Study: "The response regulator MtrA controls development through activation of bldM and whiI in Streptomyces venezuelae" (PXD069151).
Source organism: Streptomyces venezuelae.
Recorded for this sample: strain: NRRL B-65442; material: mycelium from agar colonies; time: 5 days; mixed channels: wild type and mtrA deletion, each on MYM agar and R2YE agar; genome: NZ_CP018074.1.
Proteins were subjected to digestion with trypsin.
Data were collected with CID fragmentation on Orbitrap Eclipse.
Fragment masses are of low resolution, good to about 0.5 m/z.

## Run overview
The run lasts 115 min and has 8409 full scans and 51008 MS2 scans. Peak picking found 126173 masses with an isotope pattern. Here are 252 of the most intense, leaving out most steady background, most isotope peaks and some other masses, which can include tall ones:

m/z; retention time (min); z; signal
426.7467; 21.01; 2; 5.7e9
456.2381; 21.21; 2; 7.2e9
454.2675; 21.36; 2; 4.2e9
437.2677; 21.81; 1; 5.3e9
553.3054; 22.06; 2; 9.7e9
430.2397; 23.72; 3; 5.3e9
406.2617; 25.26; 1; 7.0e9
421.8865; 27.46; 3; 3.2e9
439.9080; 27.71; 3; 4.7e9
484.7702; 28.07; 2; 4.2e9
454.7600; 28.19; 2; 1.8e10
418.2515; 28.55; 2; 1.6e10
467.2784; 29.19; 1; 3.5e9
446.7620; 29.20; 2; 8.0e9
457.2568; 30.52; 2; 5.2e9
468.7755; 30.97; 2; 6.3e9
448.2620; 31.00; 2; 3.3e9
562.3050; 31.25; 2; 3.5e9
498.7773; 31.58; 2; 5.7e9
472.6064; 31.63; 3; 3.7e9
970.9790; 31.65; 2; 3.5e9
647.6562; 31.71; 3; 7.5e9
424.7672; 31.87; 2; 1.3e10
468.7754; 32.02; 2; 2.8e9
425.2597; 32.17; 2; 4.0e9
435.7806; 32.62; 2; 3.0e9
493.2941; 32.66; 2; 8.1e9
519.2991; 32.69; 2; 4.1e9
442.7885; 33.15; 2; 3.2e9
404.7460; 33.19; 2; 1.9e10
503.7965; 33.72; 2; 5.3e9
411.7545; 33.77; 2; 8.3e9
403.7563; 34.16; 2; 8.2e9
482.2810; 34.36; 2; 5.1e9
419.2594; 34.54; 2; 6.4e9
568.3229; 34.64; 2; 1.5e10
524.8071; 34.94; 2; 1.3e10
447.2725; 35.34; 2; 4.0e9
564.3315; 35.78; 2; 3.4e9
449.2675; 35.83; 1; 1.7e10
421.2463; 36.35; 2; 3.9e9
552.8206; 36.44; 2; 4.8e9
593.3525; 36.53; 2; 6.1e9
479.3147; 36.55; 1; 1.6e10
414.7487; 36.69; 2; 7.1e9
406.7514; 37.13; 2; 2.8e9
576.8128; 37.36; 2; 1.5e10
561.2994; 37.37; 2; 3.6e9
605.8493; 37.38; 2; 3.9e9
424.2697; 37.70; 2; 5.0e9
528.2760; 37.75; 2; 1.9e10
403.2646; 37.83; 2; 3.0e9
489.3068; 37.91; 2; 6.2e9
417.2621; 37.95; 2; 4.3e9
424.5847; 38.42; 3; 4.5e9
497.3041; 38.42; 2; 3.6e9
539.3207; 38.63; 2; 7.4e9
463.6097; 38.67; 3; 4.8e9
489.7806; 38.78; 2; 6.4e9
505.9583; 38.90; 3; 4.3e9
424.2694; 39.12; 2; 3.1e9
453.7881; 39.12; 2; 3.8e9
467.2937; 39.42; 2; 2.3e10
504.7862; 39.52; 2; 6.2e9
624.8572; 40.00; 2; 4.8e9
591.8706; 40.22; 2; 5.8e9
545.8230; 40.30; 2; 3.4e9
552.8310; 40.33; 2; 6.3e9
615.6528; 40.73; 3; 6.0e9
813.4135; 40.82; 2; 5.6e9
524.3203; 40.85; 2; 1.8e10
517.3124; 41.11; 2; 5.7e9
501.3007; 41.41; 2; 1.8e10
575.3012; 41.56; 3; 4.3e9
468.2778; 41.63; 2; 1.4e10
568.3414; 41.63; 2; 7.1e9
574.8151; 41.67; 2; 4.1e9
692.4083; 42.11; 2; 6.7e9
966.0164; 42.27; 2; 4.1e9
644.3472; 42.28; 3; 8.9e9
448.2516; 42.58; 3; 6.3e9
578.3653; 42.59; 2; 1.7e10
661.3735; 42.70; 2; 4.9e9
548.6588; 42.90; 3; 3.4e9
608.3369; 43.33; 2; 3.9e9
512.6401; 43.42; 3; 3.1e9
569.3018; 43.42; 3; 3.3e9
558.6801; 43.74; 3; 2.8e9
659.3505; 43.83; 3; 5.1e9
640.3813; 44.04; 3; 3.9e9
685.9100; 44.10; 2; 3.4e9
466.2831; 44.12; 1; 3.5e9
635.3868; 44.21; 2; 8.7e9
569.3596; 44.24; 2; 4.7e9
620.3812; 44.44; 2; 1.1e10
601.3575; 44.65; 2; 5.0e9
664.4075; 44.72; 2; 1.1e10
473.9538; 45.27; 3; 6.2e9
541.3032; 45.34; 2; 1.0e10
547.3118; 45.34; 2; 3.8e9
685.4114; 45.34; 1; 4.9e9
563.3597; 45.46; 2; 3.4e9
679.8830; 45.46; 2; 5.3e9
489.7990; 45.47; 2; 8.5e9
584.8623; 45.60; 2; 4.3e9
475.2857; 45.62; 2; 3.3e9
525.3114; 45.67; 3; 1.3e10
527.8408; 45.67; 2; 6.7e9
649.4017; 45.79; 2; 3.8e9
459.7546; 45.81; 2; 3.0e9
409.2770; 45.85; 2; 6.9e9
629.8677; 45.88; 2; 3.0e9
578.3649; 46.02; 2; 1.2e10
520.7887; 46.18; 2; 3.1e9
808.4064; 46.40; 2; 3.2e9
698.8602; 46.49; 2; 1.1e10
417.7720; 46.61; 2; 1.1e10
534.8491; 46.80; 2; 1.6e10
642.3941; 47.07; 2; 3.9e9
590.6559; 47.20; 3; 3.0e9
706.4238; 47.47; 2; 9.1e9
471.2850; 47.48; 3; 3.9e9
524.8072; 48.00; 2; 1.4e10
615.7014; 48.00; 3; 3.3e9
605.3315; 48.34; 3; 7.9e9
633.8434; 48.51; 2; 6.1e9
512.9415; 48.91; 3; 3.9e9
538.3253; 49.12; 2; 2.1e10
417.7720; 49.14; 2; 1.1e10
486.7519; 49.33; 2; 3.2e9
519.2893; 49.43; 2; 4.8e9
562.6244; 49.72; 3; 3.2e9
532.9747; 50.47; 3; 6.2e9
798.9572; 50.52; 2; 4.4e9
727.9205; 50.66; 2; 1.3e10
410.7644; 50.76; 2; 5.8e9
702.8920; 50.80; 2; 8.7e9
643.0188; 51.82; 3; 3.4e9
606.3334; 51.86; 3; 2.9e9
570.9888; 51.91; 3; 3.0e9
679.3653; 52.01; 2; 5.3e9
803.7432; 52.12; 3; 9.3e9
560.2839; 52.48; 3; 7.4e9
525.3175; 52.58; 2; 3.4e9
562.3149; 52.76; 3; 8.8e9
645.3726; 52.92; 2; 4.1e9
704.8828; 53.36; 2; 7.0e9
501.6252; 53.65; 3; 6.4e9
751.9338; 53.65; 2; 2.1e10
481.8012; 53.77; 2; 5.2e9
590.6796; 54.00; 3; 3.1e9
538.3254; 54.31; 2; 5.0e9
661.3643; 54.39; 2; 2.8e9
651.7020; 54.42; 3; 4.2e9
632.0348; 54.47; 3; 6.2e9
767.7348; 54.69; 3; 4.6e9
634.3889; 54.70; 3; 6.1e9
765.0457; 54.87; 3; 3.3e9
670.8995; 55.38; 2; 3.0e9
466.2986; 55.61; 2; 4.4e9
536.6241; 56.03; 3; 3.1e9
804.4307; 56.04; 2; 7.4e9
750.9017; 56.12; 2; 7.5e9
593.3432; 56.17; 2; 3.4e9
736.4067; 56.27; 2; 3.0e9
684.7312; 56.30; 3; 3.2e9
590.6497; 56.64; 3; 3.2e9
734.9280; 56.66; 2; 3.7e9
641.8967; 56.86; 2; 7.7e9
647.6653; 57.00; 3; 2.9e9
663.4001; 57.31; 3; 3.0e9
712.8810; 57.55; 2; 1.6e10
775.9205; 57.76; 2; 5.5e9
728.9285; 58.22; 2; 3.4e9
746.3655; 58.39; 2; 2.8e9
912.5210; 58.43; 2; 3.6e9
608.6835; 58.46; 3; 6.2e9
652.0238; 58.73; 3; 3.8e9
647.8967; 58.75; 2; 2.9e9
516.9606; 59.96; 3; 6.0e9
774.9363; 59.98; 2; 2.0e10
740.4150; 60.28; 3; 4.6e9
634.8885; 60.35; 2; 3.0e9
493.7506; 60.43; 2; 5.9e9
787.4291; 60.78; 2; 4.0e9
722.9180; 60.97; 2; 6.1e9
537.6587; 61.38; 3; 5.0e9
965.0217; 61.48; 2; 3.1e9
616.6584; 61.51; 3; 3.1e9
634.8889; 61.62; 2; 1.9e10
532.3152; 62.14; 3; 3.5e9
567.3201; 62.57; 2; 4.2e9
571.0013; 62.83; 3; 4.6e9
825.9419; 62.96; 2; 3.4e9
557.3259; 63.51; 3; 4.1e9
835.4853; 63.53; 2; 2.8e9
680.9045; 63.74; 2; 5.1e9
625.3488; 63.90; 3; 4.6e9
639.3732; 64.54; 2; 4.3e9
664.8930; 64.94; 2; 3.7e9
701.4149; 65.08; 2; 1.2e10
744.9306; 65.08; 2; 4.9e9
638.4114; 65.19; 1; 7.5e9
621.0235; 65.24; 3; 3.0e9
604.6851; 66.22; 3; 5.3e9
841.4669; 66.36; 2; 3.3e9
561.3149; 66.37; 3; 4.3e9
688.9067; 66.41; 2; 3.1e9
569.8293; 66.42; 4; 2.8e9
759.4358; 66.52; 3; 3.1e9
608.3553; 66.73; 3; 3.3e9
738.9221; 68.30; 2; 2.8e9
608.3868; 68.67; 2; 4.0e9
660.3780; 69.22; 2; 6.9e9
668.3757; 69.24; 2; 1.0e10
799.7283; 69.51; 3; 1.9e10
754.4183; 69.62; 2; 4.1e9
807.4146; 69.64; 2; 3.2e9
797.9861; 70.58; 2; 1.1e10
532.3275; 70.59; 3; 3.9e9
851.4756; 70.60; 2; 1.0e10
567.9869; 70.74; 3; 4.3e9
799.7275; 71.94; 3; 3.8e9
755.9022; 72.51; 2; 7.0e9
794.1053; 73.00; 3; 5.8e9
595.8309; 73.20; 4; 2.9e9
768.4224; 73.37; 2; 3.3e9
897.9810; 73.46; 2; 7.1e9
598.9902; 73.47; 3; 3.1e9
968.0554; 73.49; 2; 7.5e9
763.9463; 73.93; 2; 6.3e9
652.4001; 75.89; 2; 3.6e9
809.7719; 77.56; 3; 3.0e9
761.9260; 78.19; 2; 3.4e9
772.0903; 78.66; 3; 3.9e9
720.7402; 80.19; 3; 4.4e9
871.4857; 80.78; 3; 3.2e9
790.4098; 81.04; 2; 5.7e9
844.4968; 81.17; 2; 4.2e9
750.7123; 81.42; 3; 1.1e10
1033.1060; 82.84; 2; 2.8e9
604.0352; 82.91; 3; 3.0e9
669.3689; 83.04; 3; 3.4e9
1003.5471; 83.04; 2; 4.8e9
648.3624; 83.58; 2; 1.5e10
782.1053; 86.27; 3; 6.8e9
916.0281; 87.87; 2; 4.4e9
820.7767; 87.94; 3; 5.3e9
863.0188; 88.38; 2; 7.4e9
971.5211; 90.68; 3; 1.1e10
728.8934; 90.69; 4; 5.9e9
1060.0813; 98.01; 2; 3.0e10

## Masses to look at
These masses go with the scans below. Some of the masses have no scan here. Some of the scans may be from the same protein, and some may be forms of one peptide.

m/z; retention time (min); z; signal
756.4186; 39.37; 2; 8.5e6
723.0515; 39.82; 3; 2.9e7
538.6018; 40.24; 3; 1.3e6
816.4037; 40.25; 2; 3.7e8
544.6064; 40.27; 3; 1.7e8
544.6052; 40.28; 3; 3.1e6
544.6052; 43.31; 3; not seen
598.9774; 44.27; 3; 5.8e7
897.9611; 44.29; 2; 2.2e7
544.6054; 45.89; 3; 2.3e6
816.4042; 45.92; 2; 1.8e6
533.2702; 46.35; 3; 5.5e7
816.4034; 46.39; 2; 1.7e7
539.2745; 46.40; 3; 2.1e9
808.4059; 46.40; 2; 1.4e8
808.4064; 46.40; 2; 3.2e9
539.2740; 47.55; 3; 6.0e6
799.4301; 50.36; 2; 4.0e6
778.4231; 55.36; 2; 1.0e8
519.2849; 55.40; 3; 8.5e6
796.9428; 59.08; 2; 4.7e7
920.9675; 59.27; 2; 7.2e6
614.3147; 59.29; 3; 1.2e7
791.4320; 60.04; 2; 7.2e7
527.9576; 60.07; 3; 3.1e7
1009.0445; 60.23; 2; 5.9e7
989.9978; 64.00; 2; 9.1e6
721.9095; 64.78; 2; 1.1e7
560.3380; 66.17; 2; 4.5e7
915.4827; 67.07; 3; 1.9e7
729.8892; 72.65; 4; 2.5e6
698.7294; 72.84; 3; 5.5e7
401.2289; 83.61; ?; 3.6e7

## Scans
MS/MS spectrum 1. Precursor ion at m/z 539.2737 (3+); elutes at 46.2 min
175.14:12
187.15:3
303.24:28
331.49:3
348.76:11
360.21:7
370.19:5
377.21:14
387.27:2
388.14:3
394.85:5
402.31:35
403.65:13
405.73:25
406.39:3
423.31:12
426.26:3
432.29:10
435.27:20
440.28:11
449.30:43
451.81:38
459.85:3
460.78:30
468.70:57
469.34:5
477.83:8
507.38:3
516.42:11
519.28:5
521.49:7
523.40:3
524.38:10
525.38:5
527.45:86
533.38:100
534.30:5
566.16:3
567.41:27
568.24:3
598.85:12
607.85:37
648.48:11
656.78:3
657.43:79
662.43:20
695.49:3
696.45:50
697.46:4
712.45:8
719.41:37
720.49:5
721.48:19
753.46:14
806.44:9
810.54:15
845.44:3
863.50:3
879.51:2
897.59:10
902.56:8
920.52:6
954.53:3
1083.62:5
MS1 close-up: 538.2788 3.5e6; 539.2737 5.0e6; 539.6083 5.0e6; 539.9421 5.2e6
Fragment assignments: 175.14 -> y1; 303.24 -> y2; 348.76 -> b3^2; 360.21 -> y6^2; 394.85 -> y7-H2O^2; 402.31 -> y3; 403.65 -> y7^2; 423.31 -> y8-H2O^2; 432.29 -> y8^2; 440.28 -> a1 or b6-H2O^2; 449.30 -> b6^2; 451.81 -> y9-H2O^2; 460.78 -> y9^2; 468.70 -> b7-H2O^2; 477.83 -> b7^2; 516.42 -> y10-H2O^2 or y4-NH3; 533.38 -> y4; 534.30 -> y4+i; 567.41 -> b2; 568.24 -> b2+i; 598.85 -> b9-H2O^2; 607.85 -> b9^2; 648.48 -> b10-H2O^2; 657.43 -> b10^2; 662.43 -> y5; 696.45 -> b3; 697.46 -> b3+i; 712.45 -> b11-H2O^2; 719.41 -> y6; 720.49 -> y6+i; 721.48 -> b11^2; 753.46 -> b4; 806.44 -> y7; 810.54 -> b5; 845.44 -> y8-H2O; 863.50 -> y8; 879.51 -> b6-H2O; 897.59 -> b6; 920.52 -> y9; 954.53 -> b7; 1083.62 -> b8
Leading candidate: (+304.21)-YVEGGSGEMVQR, secure
Protein: 2-aminoethylphosphonate ABC transporter substrate-binding protein (DEJ46_25355, A0A5P2AV02)

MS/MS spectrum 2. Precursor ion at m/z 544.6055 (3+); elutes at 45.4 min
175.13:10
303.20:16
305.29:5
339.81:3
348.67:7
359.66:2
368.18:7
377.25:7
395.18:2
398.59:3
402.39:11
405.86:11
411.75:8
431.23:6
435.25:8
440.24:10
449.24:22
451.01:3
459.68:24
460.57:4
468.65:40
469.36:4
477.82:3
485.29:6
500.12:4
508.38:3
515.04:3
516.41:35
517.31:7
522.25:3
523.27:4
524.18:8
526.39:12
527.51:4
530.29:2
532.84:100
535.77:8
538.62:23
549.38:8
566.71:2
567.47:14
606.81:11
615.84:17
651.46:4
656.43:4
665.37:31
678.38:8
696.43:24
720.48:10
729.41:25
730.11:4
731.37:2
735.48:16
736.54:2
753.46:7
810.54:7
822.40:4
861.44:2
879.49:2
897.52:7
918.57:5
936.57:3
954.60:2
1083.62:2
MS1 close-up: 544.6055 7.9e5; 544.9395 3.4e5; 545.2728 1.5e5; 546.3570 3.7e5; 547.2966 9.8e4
Relative to scan 1, the neutral mass is about 16.00 Da heavier. Recurring here: scan 1's b6, b6^2, b7, b7^2, b8, y1, y2 and y3. Shifted by that mass, divided by the ion's charge: that scan's b9^2 to 615.84, b10^2 to 665.37, b11^2 to 729.41, y5 to 678.38, y6 to 735.48.
Fragment assignments: 175.13 -> y1; 303.20 -> y2; 368.18 -> y6^2; 402.39 -> y3; 405.86 -> b5^2; 411.75 -> y7^2; 440.24 -> y8^2 or b6-H2O^2; 449.24 -> b6^2; 468.65 -> y9^2; 477.82 -> b7^2; 532.84 -> y10^2 or b8-H2O^2; 538.62 -> precursor-H2O^3; 567.47 -> b2; 606.81 -> b9-H2O^2; 615.84 -> b9^2; 656.43 -> b10-H2O^2; 665.37 -> b10^2; 678.38 -> y5; 696.43 -> b3; 720.48 -> b11-H2O^2; 729.41 -> b11^2; 735.48 -> y6; 736.54 -> y6+i; 753.46 -> b4; 810.54 -> b5; 822.40 -> y7; 861.44 -> y8-H2O; 879.49 -> y8; 897.52 -> b6; 954.60 -> b7; 1083.62 -> b8
Leading candidate: (+304.21)-YVEGGSGEM(+15.99)VQR, secure
Protein: 2-aminoethylphosphonate ABC transporter substrate-binding protein (DEJ46_25355, A0A5P2AV02)

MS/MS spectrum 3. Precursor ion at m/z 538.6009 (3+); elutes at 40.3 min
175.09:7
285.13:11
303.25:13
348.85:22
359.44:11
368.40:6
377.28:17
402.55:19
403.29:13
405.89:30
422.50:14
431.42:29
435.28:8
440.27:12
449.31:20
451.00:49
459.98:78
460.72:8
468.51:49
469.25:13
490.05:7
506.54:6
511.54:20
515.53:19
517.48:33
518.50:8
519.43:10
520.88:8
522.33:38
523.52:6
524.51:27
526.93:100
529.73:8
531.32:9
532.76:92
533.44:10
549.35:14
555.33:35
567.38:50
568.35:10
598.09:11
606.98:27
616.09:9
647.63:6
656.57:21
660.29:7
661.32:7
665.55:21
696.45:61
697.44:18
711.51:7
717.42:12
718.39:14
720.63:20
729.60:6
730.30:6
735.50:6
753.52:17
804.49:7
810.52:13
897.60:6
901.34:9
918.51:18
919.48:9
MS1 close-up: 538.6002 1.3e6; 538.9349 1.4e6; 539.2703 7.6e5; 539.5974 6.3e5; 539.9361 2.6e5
Against scan 2, the neutral mass is about 18.01 Da lighter. Recurring here: scan 2's b2, b3, b4, b5, b5^2, y1, y2 and y6^2. Shifted by that mass, divided by the ion's charge: that scan's b9^2 to 606.98, b10^2 to 656.57, b11^2 to 720.63, y7 to 804.49, y9^2 to 459.98.
Fragment assignments: 175.09 -> y1; 303.25 -> y2; 359.44 -> y6-H2O^2; 368.40 -> y6^2; 405.89 -> b5^2; 431.42 -> y8^2 or b6-H2O^2; 440.27 -> b6^2 or a1; 459.98 -> y9^2; 468.51 -> b1 or b7^2; 524.51 -> y10^2 or b8-H2O^2; 531.32 -> y4-H2O; 532.76 -> precursor-H2O^3; 533.44 -> b8^2; 549.35 -> y4; 567.38 -> b2; 568.35 -> b2+i; 598.09 -> b9-H2O^2; 606.98 -> b9^2; 647.63 -> b10-H2O^2; 656.57 -> b10^2; 660.29 -> y5-H2O; 696.45 -> b3; 697.44 -> b3+i; 711.51 -> b11-H2O^2; 717.42 -> y6-H2O; 718.39 -> y6-NH3; 720.63 -> b11^2; 753.52 -> b4; 804.49 -> y7; 810.52 -> b5; 918.51 -> y9; 919.48 -> y9+i
Leading candidate: (+304.21)-YVEGGS(-18.01)GEM(+15.99)VQR, probable; alternatively (+304.21)-YVEGGSGE(-18.01)M(+15.99)VQR, outside chance
The doubt is over which residue is modified.
Protein: 2-aminoethylphosphonate ABC transporter substrate-binding protein (DEJ46_25355, A0A5P2AV02)

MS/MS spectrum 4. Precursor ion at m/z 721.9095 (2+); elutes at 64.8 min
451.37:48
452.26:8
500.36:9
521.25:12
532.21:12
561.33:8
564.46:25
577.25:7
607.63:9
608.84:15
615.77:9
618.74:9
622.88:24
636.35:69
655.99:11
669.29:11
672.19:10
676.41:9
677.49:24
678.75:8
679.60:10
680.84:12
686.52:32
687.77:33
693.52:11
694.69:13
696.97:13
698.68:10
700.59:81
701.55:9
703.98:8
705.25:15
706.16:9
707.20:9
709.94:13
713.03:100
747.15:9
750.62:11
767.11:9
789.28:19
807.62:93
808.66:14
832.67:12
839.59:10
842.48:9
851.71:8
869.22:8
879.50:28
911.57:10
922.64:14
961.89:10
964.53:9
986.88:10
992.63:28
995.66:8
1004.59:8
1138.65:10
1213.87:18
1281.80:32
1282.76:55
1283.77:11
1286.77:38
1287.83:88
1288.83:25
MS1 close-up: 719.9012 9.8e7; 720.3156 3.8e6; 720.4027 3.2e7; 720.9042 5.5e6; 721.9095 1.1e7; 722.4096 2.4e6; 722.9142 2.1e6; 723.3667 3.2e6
Fragment assignments: 451.37 -> y1; 452.26 -> y1+i; 521.25 -> b2; 564.46 -> y2; 636.35 -> b3; 693.52 -> b4; 713.03 -> precursor-H2O^2; 750.62 -> y3; 807.62 -> y4; 808.66 -> y4+i; 879.50 -> b5; 922.64 -> y5; 992.63 -> b6
Leading candidate: (+304.21)-SEDGWLK(+304.21), probable
Protein: Long-chain fatty acid--CoA ligase (DEJ46_19260, A0A5P2AS23)

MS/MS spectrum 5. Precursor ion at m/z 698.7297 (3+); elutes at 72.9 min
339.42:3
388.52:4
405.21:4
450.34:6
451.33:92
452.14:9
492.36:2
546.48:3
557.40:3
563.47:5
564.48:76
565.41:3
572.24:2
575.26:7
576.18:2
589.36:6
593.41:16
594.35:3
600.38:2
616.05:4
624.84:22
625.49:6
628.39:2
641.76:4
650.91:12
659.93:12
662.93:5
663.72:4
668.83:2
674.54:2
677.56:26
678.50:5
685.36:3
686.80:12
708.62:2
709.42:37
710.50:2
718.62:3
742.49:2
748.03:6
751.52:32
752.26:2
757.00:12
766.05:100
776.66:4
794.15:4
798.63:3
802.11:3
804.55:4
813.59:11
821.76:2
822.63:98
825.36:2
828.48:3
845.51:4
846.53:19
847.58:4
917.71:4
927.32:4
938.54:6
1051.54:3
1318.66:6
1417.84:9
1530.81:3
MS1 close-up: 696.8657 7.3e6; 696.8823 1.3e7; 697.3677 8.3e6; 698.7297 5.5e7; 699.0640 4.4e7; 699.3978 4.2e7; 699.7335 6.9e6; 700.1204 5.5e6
Fragment assignments: 339.42 -> y3^2; 405.21 -> b3; 450.34 -> b9-H2O^2; 451.33 -> y1; 452.14 -> y1+i; 492.36 -> b4; 546.48 -> y2-H2O; 564.48 -> y2; 575.26 -> b5-H2O; 576.18 -> b5-H2O+i; 589.36 -> y9^2; 593.41 -> b5; 594.35 -> b5+i; 650.91 -> b14-H2O^2; 659.93 -> b14^2; 674.54 -> y11^2; 677.56 -> y3; 678.50 -> y3+i; 709.42 -> b15^2; 742.49 -> y13-H2O^2; 751.52 -> y13^2; 757.00 -> b16-H2O^2; 766.05 -> b16^2; 776.66 -> y4; 802.11 -> y14^2; 813.59 -> b17-H2O^2; 822.63 -> b17^2; 828.48 -> b8-H2O; 845.51 -> y15^2; 846.53 -> b8; 927.32 -> y16^2; 1318.66 -> b14; 1417.84 -> b15; 1530.81 -> b16
Leading candidate: LQYSTPGVAGDGTAVLIK(+304.21), secure
Protein: 2-aminoethylphosphonate ABC transporter substrate-binding protein (DEJ46_25355, A0A5P2AV02)

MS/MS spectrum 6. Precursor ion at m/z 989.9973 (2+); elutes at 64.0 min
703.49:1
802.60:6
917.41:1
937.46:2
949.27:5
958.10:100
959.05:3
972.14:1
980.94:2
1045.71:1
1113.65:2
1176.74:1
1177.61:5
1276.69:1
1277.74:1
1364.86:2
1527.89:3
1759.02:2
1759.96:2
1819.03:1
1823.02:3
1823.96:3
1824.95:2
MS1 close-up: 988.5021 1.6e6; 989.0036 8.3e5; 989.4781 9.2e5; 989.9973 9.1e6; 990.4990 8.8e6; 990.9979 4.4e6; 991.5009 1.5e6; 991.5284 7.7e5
Fragment assignments: 703.49 -> y6; 802.60 -> y7; 1177.61 -> b7; 1276.69 -> b8; 1527.89 -> y13
Leading candidate: (+304.21)-M(+15.99)YSTMQDVQLTVSR, probable
Protein: Long-chain fatty acid--CoA ligase (DEJ46_19260, A0A5P2AS23)

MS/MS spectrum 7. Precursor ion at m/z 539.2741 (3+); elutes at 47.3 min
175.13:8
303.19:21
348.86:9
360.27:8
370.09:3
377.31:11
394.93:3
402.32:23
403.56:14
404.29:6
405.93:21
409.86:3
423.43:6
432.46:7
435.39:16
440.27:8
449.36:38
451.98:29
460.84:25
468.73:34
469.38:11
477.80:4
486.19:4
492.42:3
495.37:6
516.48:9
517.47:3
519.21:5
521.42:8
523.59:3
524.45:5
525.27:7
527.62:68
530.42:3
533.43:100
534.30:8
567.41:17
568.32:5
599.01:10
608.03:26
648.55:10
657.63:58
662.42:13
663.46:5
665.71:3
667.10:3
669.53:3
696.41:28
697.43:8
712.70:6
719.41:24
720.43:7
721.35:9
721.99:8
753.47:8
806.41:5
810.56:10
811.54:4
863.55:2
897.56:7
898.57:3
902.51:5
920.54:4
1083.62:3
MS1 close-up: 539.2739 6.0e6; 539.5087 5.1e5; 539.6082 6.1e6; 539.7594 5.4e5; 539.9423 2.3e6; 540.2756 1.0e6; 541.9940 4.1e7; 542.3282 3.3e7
The same precursor as scan 1. Shared peaks include scan 1's y5, y6, y6^2, y7, y8, y8^2, y9 and y9^2.
Fragment assignments: 175.13 -> y1; 303.19 -> y2; 348.86 -> b3^2; 360.27 -> y6^2; 377.31 -> b4^2; 402.32 -> y3; 405.93 -> b5^2; 432.46 -> y8^2; 449.36 -> b6^2; 451.98 -> y9-H2O^2; 460.84 -> y9^2; 468.73 -> b7-H2O^2; 477.80 -> b7^2; 516.48 -> y10-H2O^2; 525.27 -> y10^2; 567.41 -> b2; 568.32 -> b2+i; 599.01 -> b9-H2O^2; 608.03 -> b9^2; 648.55 -> b10-H2O^2; 657.63 -> b10^2; 662.42 -> y5; 663.46 -> y5+i; 696.41 -> b3; 697.43 -> b3+i; 719.41 -> y6; 720.43 -> y6+i; 721.35 -> b11^2; 753.47 -> b4; 806.41 -> y7; 810.56 -> b5; 811.54 -> b5+i; 863.55 -> y8; 897.56 -> b6; 898.57 -> b6+i; 902.51 -> y9-H2O; 920.54 -> y9; 1083.62 -> b8
Leading candidate: (+304.21)-YVEGGSGEMVQR, secure
Protein: 2-aminoethylphosphonate ABC transporter substrate-binding protein (DEJ46_25355, A0A5P2AV02)

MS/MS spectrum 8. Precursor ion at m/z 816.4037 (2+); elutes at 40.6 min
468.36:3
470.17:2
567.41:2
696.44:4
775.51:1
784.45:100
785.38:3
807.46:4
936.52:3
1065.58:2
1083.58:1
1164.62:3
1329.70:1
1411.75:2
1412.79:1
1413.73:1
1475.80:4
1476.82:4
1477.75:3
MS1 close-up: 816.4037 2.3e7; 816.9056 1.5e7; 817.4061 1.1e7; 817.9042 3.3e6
The same neutral mass as scan 2, at another charge, but 5 min earlier. Shared peaks include that scan's b2, b3 and b8.
Fragment assignments: 468.36 -> b1; 567.41 -> b2; 696.44 -> b3; 807.46 -> precursor-H2O^2; 1083.58 -> b8; 1164.62 -> y11; 1329.70 -> b10
Leading candidate: (+304.21)-YVEGGSGEM(+15.99)VQR, probable
Protein: 2-aminoethylphosphonate ABC transporter substrate-binding protein (DEJ46_25355, A0A5P2AV02)

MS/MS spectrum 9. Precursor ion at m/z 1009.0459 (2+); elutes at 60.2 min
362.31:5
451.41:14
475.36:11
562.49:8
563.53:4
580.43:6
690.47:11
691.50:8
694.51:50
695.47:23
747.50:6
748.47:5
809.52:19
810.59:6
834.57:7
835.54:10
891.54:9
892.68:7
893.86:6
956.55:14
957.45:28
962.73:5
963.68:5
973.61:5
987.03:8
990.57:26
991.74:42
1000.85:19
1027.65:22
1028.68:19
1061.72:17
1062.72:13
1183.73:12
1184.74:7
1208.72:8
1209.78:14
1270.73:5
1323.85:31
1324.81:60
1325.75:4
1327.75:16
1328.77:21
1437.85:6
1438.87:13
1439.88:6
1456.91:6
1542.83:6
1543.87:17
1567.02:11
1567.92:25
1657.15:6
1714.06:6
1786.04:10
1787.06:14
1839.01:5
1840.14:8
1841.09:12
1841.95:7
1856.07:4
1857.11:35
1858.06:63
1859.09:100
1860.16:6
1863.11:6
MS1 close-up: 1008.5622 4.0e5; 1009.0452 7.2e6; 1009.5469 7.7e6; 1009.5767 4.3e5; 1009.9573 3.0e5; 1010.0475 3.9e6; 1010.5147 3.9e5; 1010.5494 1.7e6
Fragment assignments: nothing assigned
Leading candidate: none found

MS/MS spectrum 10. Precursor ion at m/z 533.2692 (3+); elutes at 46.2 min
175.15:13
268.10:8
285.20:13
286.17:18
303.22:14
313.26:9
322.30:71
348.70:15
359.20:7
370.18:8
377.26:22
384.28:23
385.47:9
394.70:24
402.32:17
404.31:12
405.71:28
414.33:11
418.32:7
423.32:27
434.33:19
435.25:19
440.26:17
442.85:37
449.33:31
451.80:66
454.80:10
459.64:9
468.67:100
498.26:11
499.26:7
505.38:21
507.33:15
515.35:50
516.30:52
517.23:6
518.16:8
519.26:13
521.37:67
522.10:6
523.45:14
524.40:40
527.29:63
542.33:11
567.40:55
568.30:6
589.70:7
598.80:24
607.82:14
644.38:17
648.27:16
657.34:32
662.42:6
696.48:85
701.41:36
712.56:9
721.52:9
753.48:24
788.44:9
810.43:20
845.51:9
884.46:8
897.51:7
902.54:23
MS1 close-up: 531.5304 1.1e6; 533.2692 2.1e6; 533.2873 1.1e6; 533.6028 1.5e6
Fragment assignments: nothing assigned
Leading candidate: unidentified

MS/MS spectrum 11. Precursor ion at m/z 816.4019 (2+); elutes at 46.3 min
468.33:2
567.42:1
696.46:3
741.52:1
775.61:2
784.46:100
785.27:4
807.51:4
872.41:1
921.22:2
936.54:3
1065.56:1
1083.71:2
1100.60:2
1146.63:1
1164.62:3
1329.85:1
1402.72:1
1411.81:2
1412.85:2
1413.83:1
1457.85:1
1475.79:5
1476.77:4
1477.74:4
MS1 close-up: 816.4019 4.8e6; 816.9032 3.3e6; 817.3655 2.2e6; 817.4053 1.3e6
The same precursor as scan 8, but 6 min later. The peaks in common include scan 8's b1, b2, b3, b8 and y11.
Fragment assignments: 468.33 -> b1; 567.42 -> b2; 696.46 -> b3; 807.51 -> precursor-H2O^2; 1083.71 -> b8; 1146.63 -> y11-H2O; 1164.62 -> y11; 1457.85 -> b11
Leading candidate: (+304.21)-YVEGGSGEM(+15.99)VQR, probable
Protein: 2-aminoethylphosphonate ABC transporter substrate-binding protein (DEJ46_25355, A0A5P2AV02)

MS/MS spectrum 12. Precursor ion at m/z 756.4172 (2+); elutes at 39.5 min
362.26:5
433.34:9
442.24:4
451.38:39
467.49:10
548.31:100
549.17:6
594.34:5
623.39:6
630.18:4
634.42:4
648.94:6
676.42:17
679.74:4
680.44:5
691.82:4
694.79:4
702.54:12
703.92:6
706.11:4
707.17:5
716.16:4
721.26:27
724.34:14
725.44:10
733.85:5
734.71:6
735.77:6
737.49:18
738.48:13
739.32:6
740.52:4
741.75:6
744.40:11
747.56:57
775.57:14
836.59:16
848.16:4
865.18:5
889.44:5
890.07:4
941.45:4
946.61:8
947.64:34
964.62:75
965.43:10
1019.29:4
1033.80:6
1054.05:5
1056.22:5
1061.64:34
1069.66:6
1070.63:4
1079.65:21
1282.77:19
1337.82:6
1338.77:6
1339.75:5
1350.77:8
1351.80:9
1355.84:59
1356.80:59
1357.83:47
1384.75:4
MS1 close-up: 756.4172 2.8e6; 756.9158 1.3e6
Fragment assignments: 362.26 -> b1; 433.34 -> b2; 451.38 -> y1; 548.31 -> b3; 549.17 -> b3+i; 623.39 -> y3; 676.42 -> b4; 680.44 -> y4; 737.49 -> y5; 747.56 -> precursor-H2O^2; 775.57 -> b5; 836.59 -> y6; 889.44 -> b7; 946.61 -> b8 or y7-H2O; 964.62 -> y7; 965.43 -> y7+i; 1061.64 -> b9; 1079.65 -> y8
Leading candidate: (+304.21)-GADQVGGGDK(+304.21), secure
Protein: 2-aminoethylphosphonate ABC transporter substrate-binding protein (DEJ46_25355, A0A5P2AV02)

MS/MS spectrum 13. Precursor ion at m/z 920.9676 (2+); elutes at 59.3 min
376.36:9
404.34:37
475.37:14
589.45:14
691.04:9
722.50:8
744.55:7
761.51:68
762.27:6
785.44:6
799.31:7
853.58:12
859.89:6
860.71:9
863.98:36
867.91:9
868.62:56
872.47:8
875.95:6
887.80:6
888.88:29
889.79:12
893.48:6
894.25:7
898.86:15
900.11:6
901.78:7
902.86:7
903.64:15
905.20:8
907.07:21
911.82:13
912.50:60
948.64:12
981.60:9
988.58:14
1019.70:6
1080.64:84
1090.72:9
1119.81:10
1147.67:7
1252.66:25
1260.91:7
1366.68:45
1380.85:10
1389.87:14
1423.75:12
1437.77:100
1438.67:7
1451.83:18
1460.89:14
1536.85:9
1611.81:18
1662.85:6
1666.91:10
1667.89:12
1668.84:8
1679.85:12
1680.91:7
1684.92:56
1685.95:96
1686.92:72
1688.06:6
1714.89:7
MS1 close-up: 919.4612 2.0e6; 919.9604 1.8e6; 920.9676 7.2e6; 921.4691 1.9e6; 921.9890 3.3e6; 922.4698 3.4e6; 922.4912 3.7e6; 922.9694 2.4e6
Fragment assignments: 376.36 -> a1; 404.34 -> b1; 475.37 -> b2; 589.45 -> b3; 722.50 -> y6; 744.55 -> b5-NH3; 761.51 -> b5; 853.58 -> y7; 860.71 -> b6; 911.82 -> precursor-H2O^2; 981.60 -> y8; 988.58 -> b7; 1080.64 -> y9; 1119.81 -> b8; 1252.66 -> y11; 1366.68 -> y12; 1380.85 -> b10; 1437.77 -> y13; 1438.67 -> y13+i; 1451.83 -> b11; 1666.91 -> b13; 1667.89 -> b13+i
Leading candidate: (+304.21)-VANGDVQMNFAQSR, secure
Protein: a variant or close relative of 2-aminoethylphosphonate ABC transporter substrate-binding protein (DEJ46_25355, A0A5P2AV02)

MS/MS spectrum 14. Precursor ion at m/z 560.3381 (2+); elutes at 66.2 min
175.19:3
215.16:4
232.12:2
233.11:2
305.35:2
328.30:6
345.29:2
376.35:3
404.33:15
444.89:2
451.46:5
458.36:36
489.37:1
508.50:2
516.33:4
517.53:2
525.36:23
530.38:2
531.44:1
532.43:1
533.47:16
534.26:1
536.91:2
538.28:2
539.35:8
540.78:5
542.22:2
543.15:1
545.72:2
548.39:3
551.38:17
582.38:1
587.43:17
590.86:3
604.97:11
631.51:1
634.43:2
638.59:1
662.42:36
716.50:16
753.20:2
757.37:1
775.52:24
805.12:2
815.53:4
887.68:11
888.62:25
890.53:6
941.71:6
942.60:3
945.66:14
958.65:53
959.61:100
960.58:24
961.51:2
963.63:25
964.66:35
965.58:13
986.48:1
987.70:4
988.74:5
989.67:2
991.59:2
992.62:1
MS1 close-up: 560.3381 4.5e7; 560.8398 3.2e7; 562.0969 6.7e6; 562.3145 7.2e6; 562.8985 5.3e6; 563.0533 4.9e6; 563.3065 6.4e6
Fragment assignments: 175.19 -> y1; 215.16 -> y2-NH3; 328.30 -> y3-NH3; 345.29 -> y3; 376.35 -> a1; 404.33 -> b1; 458.36 -> y4; 516.33 -> b2-NH3; 533.47 -> b2; 551.38 -> precursor-H2O^2; 587.43 -> y5; 662.42 -> b3; 716.50 -> y6; 775.52 -> b4; 888.62 -> b5; 945.66 -> b6
Leading candidate: (+304.21)-VEEILGR, probable
Protein: PucR family transcriptional regulator (DEJ46_10865, A0A5P2ATF3)

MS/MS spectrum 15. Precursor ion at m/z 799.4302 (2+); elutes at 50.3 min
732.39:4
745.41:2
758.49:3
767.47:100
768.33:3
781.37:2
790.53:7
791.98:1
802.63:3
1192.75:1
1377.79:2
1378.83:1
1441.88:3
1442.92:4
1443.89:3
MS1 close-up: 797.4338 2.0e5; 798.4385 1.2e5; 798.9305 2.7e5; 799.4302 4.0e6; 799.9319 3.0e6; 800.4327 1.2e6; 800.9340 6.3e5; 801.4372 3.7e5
Fragment assignments: 790.53 -> precursor-H2O^2; 802.63 -> y7
Leading candidate: (+304.21)-TM(+15.99)QDVQLTVSR, uncertain
Protein: Long-chain fatty acid--CoA ligase (DEJ46_19260, A0A5P2AS23), if the peptide is right

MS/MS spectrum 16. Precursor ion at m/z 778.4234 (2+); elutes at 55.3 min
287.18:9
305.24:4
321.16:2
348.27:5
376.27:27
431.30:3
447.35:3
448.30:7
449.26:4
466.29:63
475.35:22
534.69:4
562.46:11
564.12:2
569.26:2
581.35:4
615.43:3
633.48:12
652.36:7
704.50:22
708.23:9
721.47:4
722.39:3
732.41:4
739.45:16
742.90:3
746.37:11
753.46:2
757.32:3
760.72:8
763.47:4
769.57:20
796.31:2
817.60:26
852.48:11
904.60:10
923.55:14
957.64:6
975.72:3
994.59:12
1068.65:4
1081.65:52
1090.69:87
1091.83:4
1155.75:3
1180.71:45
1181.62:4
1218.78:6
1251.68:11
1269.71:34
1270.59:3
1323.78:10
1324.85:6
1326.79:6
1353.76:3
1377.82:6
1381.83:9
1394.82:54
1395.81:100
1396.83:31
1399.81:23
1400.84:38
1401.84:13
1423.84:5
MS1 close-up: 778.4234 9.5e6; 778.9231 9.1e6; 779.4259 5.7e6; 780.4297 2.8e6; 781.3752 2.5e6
Fragment assignments: 321.16 -> y2-NH3; 348.27 -> a1; 376.27 -> b1; 447.35 -> a2; 448.30 -> y3-H2O; 466.29 -> y3; 475.35 -> b2; 562.46 -> b3; 581.35 -> y4; 615.43 -> b4-H2O; 633.48 -> b4; 652.36 -> y5; 704.50 -> b5; 721.47 -> y6-H2O; 739.45 -> y6; 769.57 -> precursor-H2O^2; 817.60 -> b6; 852.48 -> y7; 904.60 -> b7; 923.55 -> y8; 957.64 -> b8-H2O; 975.72 -> b8; 994.59 -> y9; 1081.65 -> y10; 1090.69 -> b9; 1091.83 -> b9+i; 1180.71 -> y11; 1181.62 -> y11+i; 1218.78 -> b10; 1353.76 -> a11; 1381.83 -> b11
Leading candidate: (+304.21)-AVSAAISADQYR, secure
Protein: PucR family transcriptional regulator (DEJ46_10865, A0A5P2ATF3)

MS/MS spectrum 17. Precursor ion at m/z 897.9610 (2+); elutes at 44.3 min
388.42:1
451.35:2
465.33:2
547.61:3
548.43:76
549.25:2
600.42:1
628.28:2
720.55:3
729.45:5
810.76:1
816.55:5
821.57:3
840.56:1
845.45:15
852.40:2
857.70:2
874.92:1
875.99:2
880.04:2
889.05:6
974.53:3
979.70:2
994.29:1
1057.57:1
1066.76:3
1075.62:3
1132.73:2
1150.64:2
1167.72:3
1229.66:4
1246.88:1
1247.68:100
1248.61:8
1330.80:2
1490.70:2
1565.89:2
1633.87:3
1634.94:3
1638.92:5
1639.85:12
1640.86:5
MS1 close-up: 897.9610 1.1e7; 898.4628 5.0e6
Fragment assignments: 451.35 -> y1; 465.33 -> b1; 548.43 -> y2; 549.25 -> y2+i; 600.42 -> a2; 720.55 -> y4; 729.45 -> b3; 816.55 -> b4; 821.57 -> y5; 845.45 -> a5; 889.05 -> precursor-H2O^2; 974.53 -> b6; 979.70 -> y7; 1057.57 -> b7-H2O; 1066.76 -> y8; 1075.62 -> b7; 1132.73 -> b8; 1167.72 -> y9; 1229.66 -> b9-H2O; 1247.68 -> b9; 1248.61 -> b9+i; 1330.80 -> y10
Leading candidate: (+304.21)-C(+57.02)YTSGTTGDPK(+304.21), secure
Protein: Long-chain fatty acid--CoA ligase (DEJ46_19260, A0A5P2AS23)

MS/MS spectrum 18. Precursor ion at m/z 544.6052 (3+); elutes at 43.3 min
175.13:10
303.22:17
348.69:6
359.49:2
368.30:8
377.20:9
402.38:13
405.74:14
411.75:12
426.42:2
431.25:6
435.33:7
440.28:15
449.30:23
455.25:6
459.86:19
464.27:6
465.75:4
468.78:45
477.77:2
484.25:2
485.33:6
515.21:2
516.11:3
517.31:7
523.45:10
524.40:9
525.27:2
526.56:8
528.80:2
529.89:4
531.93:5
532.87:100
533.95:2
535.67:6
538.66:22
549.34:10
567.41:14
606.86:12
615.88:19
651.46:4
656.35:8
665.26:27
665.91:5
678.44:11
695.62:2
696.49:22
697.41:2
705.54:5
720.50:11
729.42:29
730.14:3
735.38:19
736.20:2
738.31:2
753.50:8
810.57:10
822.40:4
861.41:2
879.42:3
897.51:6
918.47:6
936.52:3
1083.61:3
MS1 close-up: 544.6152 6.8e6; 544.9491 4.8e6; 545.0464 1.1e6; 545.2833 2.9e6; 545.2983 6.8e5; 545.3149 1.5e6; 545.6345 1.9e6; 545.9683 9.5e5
Same precursor as scan 2, but 2 min earlier. The peaks in common include scan 2's y3, y5, y6, y6^2, y7, y7^2, y8 and y9^2.
Fragment assignments: 175.13 -> y1; 303.22 -> y2; 368.30 -> y6^2; 402.38 -> y3; 411.75 -> y7^2; 431.25 -> y8-H2O^2; 449.30 -> b6^2; 459.86 -> y9-H2O^2; 468.78 -> y9^2; 477.77 -> b7^2; 532.87 -> y10^2 or b8-H2O^2; 538.66 -> precursor-H2O^3; 549.34 -> y4; 567.41 -> b2; 606.86 -> b9-H2O^2; 615.88 -> b9^2; 656.35 -> b10-H2O^2; 665.26 -> b10^2; 678.44 -> y5; 696.49 -> b3; 697.41 -> b3+i; 720.50 -> b11-H2O^2; 729.42 -> b11^2; 735.38 -> y6; 736.20 -> y6+i; 753.50 -> b4; 810.57 -> b5; 822.40 -> y7; 879.42 -> y8; 897.51 -> b6; 918.47 -> y9-H2O; 936.52 -> y9; 1083.61 -> b8
Leading candidate: (+304.21)-YVEGGSGEM(+15.99)VQR, secure
Protein: 2-aminoethylphosphonate ABC transporter substrate-binding protein (DEJ46_25355, A0A5P2AV02)

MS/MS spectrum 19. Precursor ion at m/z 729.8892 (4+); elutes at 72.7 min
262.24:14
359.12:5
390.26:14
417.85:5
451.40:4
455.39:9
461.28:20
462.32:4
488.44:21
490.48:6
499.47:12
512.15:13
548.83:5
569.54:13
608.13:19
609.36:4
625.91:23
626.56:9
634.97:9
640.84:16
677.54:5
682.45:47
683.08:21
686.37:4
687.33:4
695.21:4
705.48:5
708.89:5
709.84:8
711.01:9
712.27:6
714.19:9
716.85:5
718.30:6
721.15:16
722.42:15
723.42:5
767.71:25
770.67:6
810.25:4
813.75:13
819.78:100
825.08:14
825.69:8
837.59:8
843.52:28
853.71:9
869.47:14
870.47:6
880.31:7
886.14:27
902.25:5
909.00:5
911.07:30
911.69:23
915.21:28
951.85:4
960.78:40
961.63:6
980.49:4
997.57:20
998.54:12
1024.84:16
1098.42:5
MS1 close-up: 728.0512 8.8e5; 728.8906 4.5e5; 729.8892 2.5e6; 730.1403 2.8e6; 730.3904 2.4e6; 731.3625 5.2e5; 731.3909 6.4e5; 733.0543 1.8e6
Fragment assignments: 499.47 -> y8^2; 548.83 -> y9^2; 569.54 -> b5^2; 608.13 -> y5; 625.91 -> b6^2 or y11-H2O^2; 634.97 -> y11^2; 682.45 -> b7^2; 705.48 -> y6-NH3; 722.42 -> y6; 723.42 -> y6+i; 767.71 -> b9^2; 825.08 -> b10^2 or y15-H2O^2; 853.71 -> b11^2; 869.47 -> y7; 870.47 -> y7+i; 911.07 -> b12^2; 960.78 -> b13^2; 980.49 -> y8-NH3; 997.57 -> y8; 998.54 -> y8+i; 1024.84 -> b14^2; 1098.42 -> b15^2
Leading candidate: (+304.21)-VDK(+304.21)GELLVAN(+0.98)GDVQM(+15.99)NYAQAR, probable
Protein: 2-aminoethylphosphonate ABC transporter substrate-binding protein (DEJ46_25355, A0A5P2AV02)

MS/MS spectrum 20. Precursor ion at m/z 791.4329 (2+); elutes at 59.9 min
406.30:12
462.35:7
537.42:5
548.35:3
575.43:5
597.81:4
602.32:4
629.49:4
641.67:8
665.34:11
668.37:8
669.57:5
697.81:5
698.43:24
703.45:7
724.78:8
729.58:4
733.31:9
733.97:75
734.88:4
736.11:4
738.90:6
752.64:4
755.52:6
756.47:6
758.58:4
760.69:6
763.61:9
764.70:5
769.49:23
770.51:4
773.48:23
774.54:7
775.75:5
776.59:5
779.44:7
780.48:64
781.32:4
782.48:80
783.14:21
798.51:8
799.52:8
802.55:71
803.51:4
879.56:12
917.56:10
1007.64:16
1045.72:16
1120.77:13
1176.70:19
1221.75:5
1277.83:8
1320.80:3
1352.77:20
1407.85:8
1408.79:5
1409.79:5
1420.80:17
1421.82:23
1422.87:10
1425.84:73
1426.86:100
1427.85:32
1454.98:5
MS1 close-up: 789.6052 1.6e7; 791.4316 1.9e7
Relative to scan 6, the neutral mass is about 397.13 Da lighter. The peaks in common include scan 6's y6 and y7. Moved by the same mass: scan 6's b7 to 780.48 (b4 here), b8 to 879.56 (b5 here).
Fragment assignments: 406.30 -> b1; 462.35 -> y4; 537.42 -> b2; 575.43 -> y5; 665.34 -> b3; 703.45 -> y6; 780.48 -> b4; 781.32 -> b4+i; 782.48 -> precursor-H2O^2; 802.55 -> y7; 803.51 -> y7+i; 879.56 -> b5; 917.56 -> y8; 1007.64 -> b6; 1045.72 -> y9; 1120.77 -> b7; 1176.70 -> y10; 1221.75 -> b8; 1320.80 -> b9; 1407.85 -> b10; 1408.79 -> b10+i
Leading candidate: (+304.21)-TMQDVQLTVSR, secure
Protein: Long-chain fatty acid--CoA ligase (DEJ46_19260, A0A5P2AS23)

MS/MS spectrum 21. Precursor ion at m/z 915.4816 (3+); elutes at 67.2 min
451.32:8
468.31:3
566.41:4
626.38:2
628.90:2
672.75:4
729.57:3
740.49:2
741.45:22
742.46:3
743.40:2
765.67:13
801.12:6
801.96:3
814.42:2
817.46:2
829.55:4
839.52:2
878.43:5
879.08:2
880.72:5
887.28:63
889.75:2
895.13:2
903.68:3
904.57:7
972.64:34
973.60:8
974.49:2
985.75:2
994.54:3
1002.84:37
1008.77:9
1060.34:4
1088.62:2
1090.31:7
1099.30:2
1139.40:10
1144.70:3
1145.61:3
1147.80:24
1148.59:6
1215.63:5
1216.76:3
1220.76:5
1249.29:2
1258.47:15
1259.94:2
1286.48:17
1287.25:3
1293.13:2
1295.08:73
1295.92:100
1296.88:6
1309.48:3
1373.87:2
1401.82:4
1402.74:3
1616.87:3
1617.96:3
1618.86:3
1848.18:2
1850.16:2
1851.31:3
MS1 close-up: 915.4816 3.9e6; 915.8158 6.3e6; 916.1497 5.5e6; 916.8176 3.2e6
Fragment assignments: 451.32 -> y1; 468.31 -> b1; 566.41 -> y2; 626.38 -> b3; 729.57 -> y3; 741.45 -> b4; 742.46 -> b4+i; 765.67 -> b9^2; 801.12 -> b10^2; 829.55 -> b11^2; 887.28 -> b12^2; 972.64 -> y5; 973.60 -> y5+i; 1002.84 -> y13^2; 1008.77 -> b14^2; 1060.34 -> y14^2; 1090.31 -> b15^2; 1139.40 -> y16^2; 1144.70 -> y7; 1145.61 -> y7+i; 1147.80 -> b16^2; 1215.63 -> y8; 1216.76 -> y8+i; 1401.82 -> y10; 1402.74 -> y10+i
Leading candidate: (+304.21)-YSADGLK(+304.21)GEAGDGWYDK(+304.21), secure
Protein: 2-aminoethylphosphonate ABC transporter substrate-binding protein (DEJ46_25355, A0A5P2AV02)

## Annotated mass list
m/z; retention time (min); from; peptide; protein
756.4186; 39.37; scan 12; (+304.21)-GADQVGGGDK(+304.21); 2-aminoethylphosphonate ABC transporter substrate-binding protein (A0A5P2AV02)
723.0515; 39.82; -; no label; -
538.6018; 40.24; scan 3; (+304.21)-YVEGGS(-18.01)GEM(+15.99)VQR (site uncertain); 2-aminoethylphosphonate ABC transporter substrate-binding protein (A0A5P2AV02)
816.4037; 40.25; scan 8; (+304.21)-YVEGGSGEM(+15.99)VQR; 2-aminoethylphosphonate ABC transporter substrate-binding protein (A0A5P2AV02)
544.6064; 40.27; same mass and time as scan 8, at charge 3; (+304.21)-YVEGGSGEM(+15.99)VQR; 2-aminoethylphosphonate ABC transporter substrate-binding protein (A0A5P2AV02)
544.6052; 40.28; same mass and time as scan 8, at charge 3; (+304.21)-YVEGGSGEM(+15.99)VQR; 2-aminoethylphosphonate ABC transporter substrate-binding protein (A0A5P2AV02)
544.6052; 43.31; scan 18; (+304.21)-YVEGGSGEM(+15.99)VQR; 2-aminoethylphosphonate ABC transporter substrate-binding protein (A0A5P2AV02)
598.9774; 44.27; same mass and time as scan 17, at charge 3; (+304.21)-C(+57.02)YTSGTTGDPK(+304.21); Long-chain fatty acid--CoA ligase (A0A5P2AS23)
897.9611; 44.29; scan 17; (+304.21)-C(+57.02)YTSGTTGDPK(+304.21); Long-chain fatty acid--CoA ligase (A0A5P2AS23)
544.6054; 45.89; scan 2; (+304.21)-YVEGGSGEM(+15.99)VQR; 2-aminoethylphosphonate ABC transporter substrate-binding protein (A0A5P2AV02)
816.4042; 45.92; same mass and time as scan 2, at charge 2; (+304.21)-YVEGGSGEM(+15.99)VQR; 2-aminoethylphosphonate ABC transporter substrate-binding protein (A0A5P2AV02)
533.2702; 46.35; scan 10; no label; -
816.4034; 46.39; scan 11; (+304.21)-YVEGGSGEM(+15.99)VQR; 2-aminoethylphosphonate ABC transporter substrate-binding protein (A0A5P2AV02)
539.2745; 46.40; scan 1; (+304.21)-YVEGGSGEMVQR; 2-aminoethylphosphonate ABC transporter substrate-binding protein (A0A5P2AV02)
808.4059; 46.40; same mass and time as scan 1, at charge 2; (+304.21)-YVEGGSGEMVQR; 2-aminoethylphosphonate ABC transporter substrate-binding protein (A0A5P2AV02)
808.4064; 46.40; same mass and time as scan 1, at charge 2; (+304.21)-YVEGGSGEMVQR; 2-aminoethylphosphonate ABC transporter substrate-binding protein (A0A5P2AV02)
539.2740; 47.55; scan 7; (+304.21)-YVEGGSGEMVQR; 2-aminoethylphosphonate ABC transporter substrate-binding protein (A0A5P2AV02)
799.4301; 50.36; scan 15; (+304.21)-TM(+15.99)QDVQLTVSR (uncertain); Long-chain fatty acid--CoA ligase (A0A5P2AS23), if the peptide is right
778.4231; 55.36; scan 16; (+304.21)-AVSAAISADQYR; PucR family transcriptional regulator (A0A5P2ATF3)
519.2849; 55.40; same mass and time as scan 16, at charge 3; (+304.21)-AVSAAISADQYR; PucR family transcriptional regulator (A0A5P2ATF3)
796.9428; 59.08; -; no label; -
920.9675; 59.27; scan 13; (+304.21)-VANGDVQMNFAQSR; a variant or close relative of 2-aminoethylphosphonate ABC transporter substrate-binding protein (A0A5P2AV02)
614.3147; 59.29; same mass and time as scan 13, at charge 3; (+304.21)-VANGDVQMNFAQSR; a variant or close relative of 2-aminoethylphosphonate ABC transporter substrate-binding protein (A0A5P2AV02)
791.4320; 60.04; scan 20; (+304.21)-TMQDVQLTVSR; Long-chain fatty acid--CoA ligase (A0A5P2AS23)
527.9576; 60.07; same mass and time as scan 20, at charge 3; (+304.21)-TMQDVQLTVSR; Long-chain fatty acid--CoA ligase (A0A5P2AS23)
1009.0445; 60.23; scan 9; no label; -
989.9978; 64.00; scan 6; (+304.21)-M(+15.99)YSTMQDVQLTVSR; Long-chain fatty acid--CoA ligase (A0A5P2AS23)
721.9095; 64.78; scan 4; (+304.21)-SEDGWLK(+304.21); Long-chain fatty acid--CoA ligase (A0A5P2AS23)
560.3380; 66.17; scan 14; (+304.21)-VEEILGR; PucR family transcriptional regulator (A0A5P2ATF3)
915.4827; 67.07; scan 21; (+304.21)-YSADGLK(+304.21)GEAGDGWYDK(+304.21); 2-aminoethylphosphonate ABC transporter substrate-binding protein (A0A5P2AV02)
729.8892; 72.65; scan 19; (+304.21)-VDK(+304.21)GELLVAN(+0.98)GDVQM(+15.99)NYAQAR; 2-aminoethylphosphonate ABC transporter substrate-binding protein (A0A5P2AV02)
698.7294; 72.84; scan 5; LQYSTPGVAGDGTAVLIK(+304.21); 2-aminoethylphosphonate ABC transporter substrate-binding protein (A0A5P2AV02)
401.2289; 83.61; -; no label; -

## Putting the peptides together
- Scans 1, 2, 3, 5, 7, 8, 11, 12, 13, 18, 19 and 21: 6 peptides of 2-aminoethylphosphonate ABC transporter substrate-binding protein (DEJ46_25355, A0A5P2AV02) or of its close relatives.
- Scans 4, 6, 17 and 20: 4 peptides of Long-chain fatty acid--CoA ligase (DEJ46_19260, A0A5P2AS23). These scans cover residues 1-14, 185-195 and 413-419 of its 550 residues. Scan 15 may belong here too.
- Scans 14 and 16: 2 peptides of PucR family transcriptional regulator (DEJ46_10865, A0A5P2ATF3). These scans cover residues 121-132 and 488-494 of its 517 residues.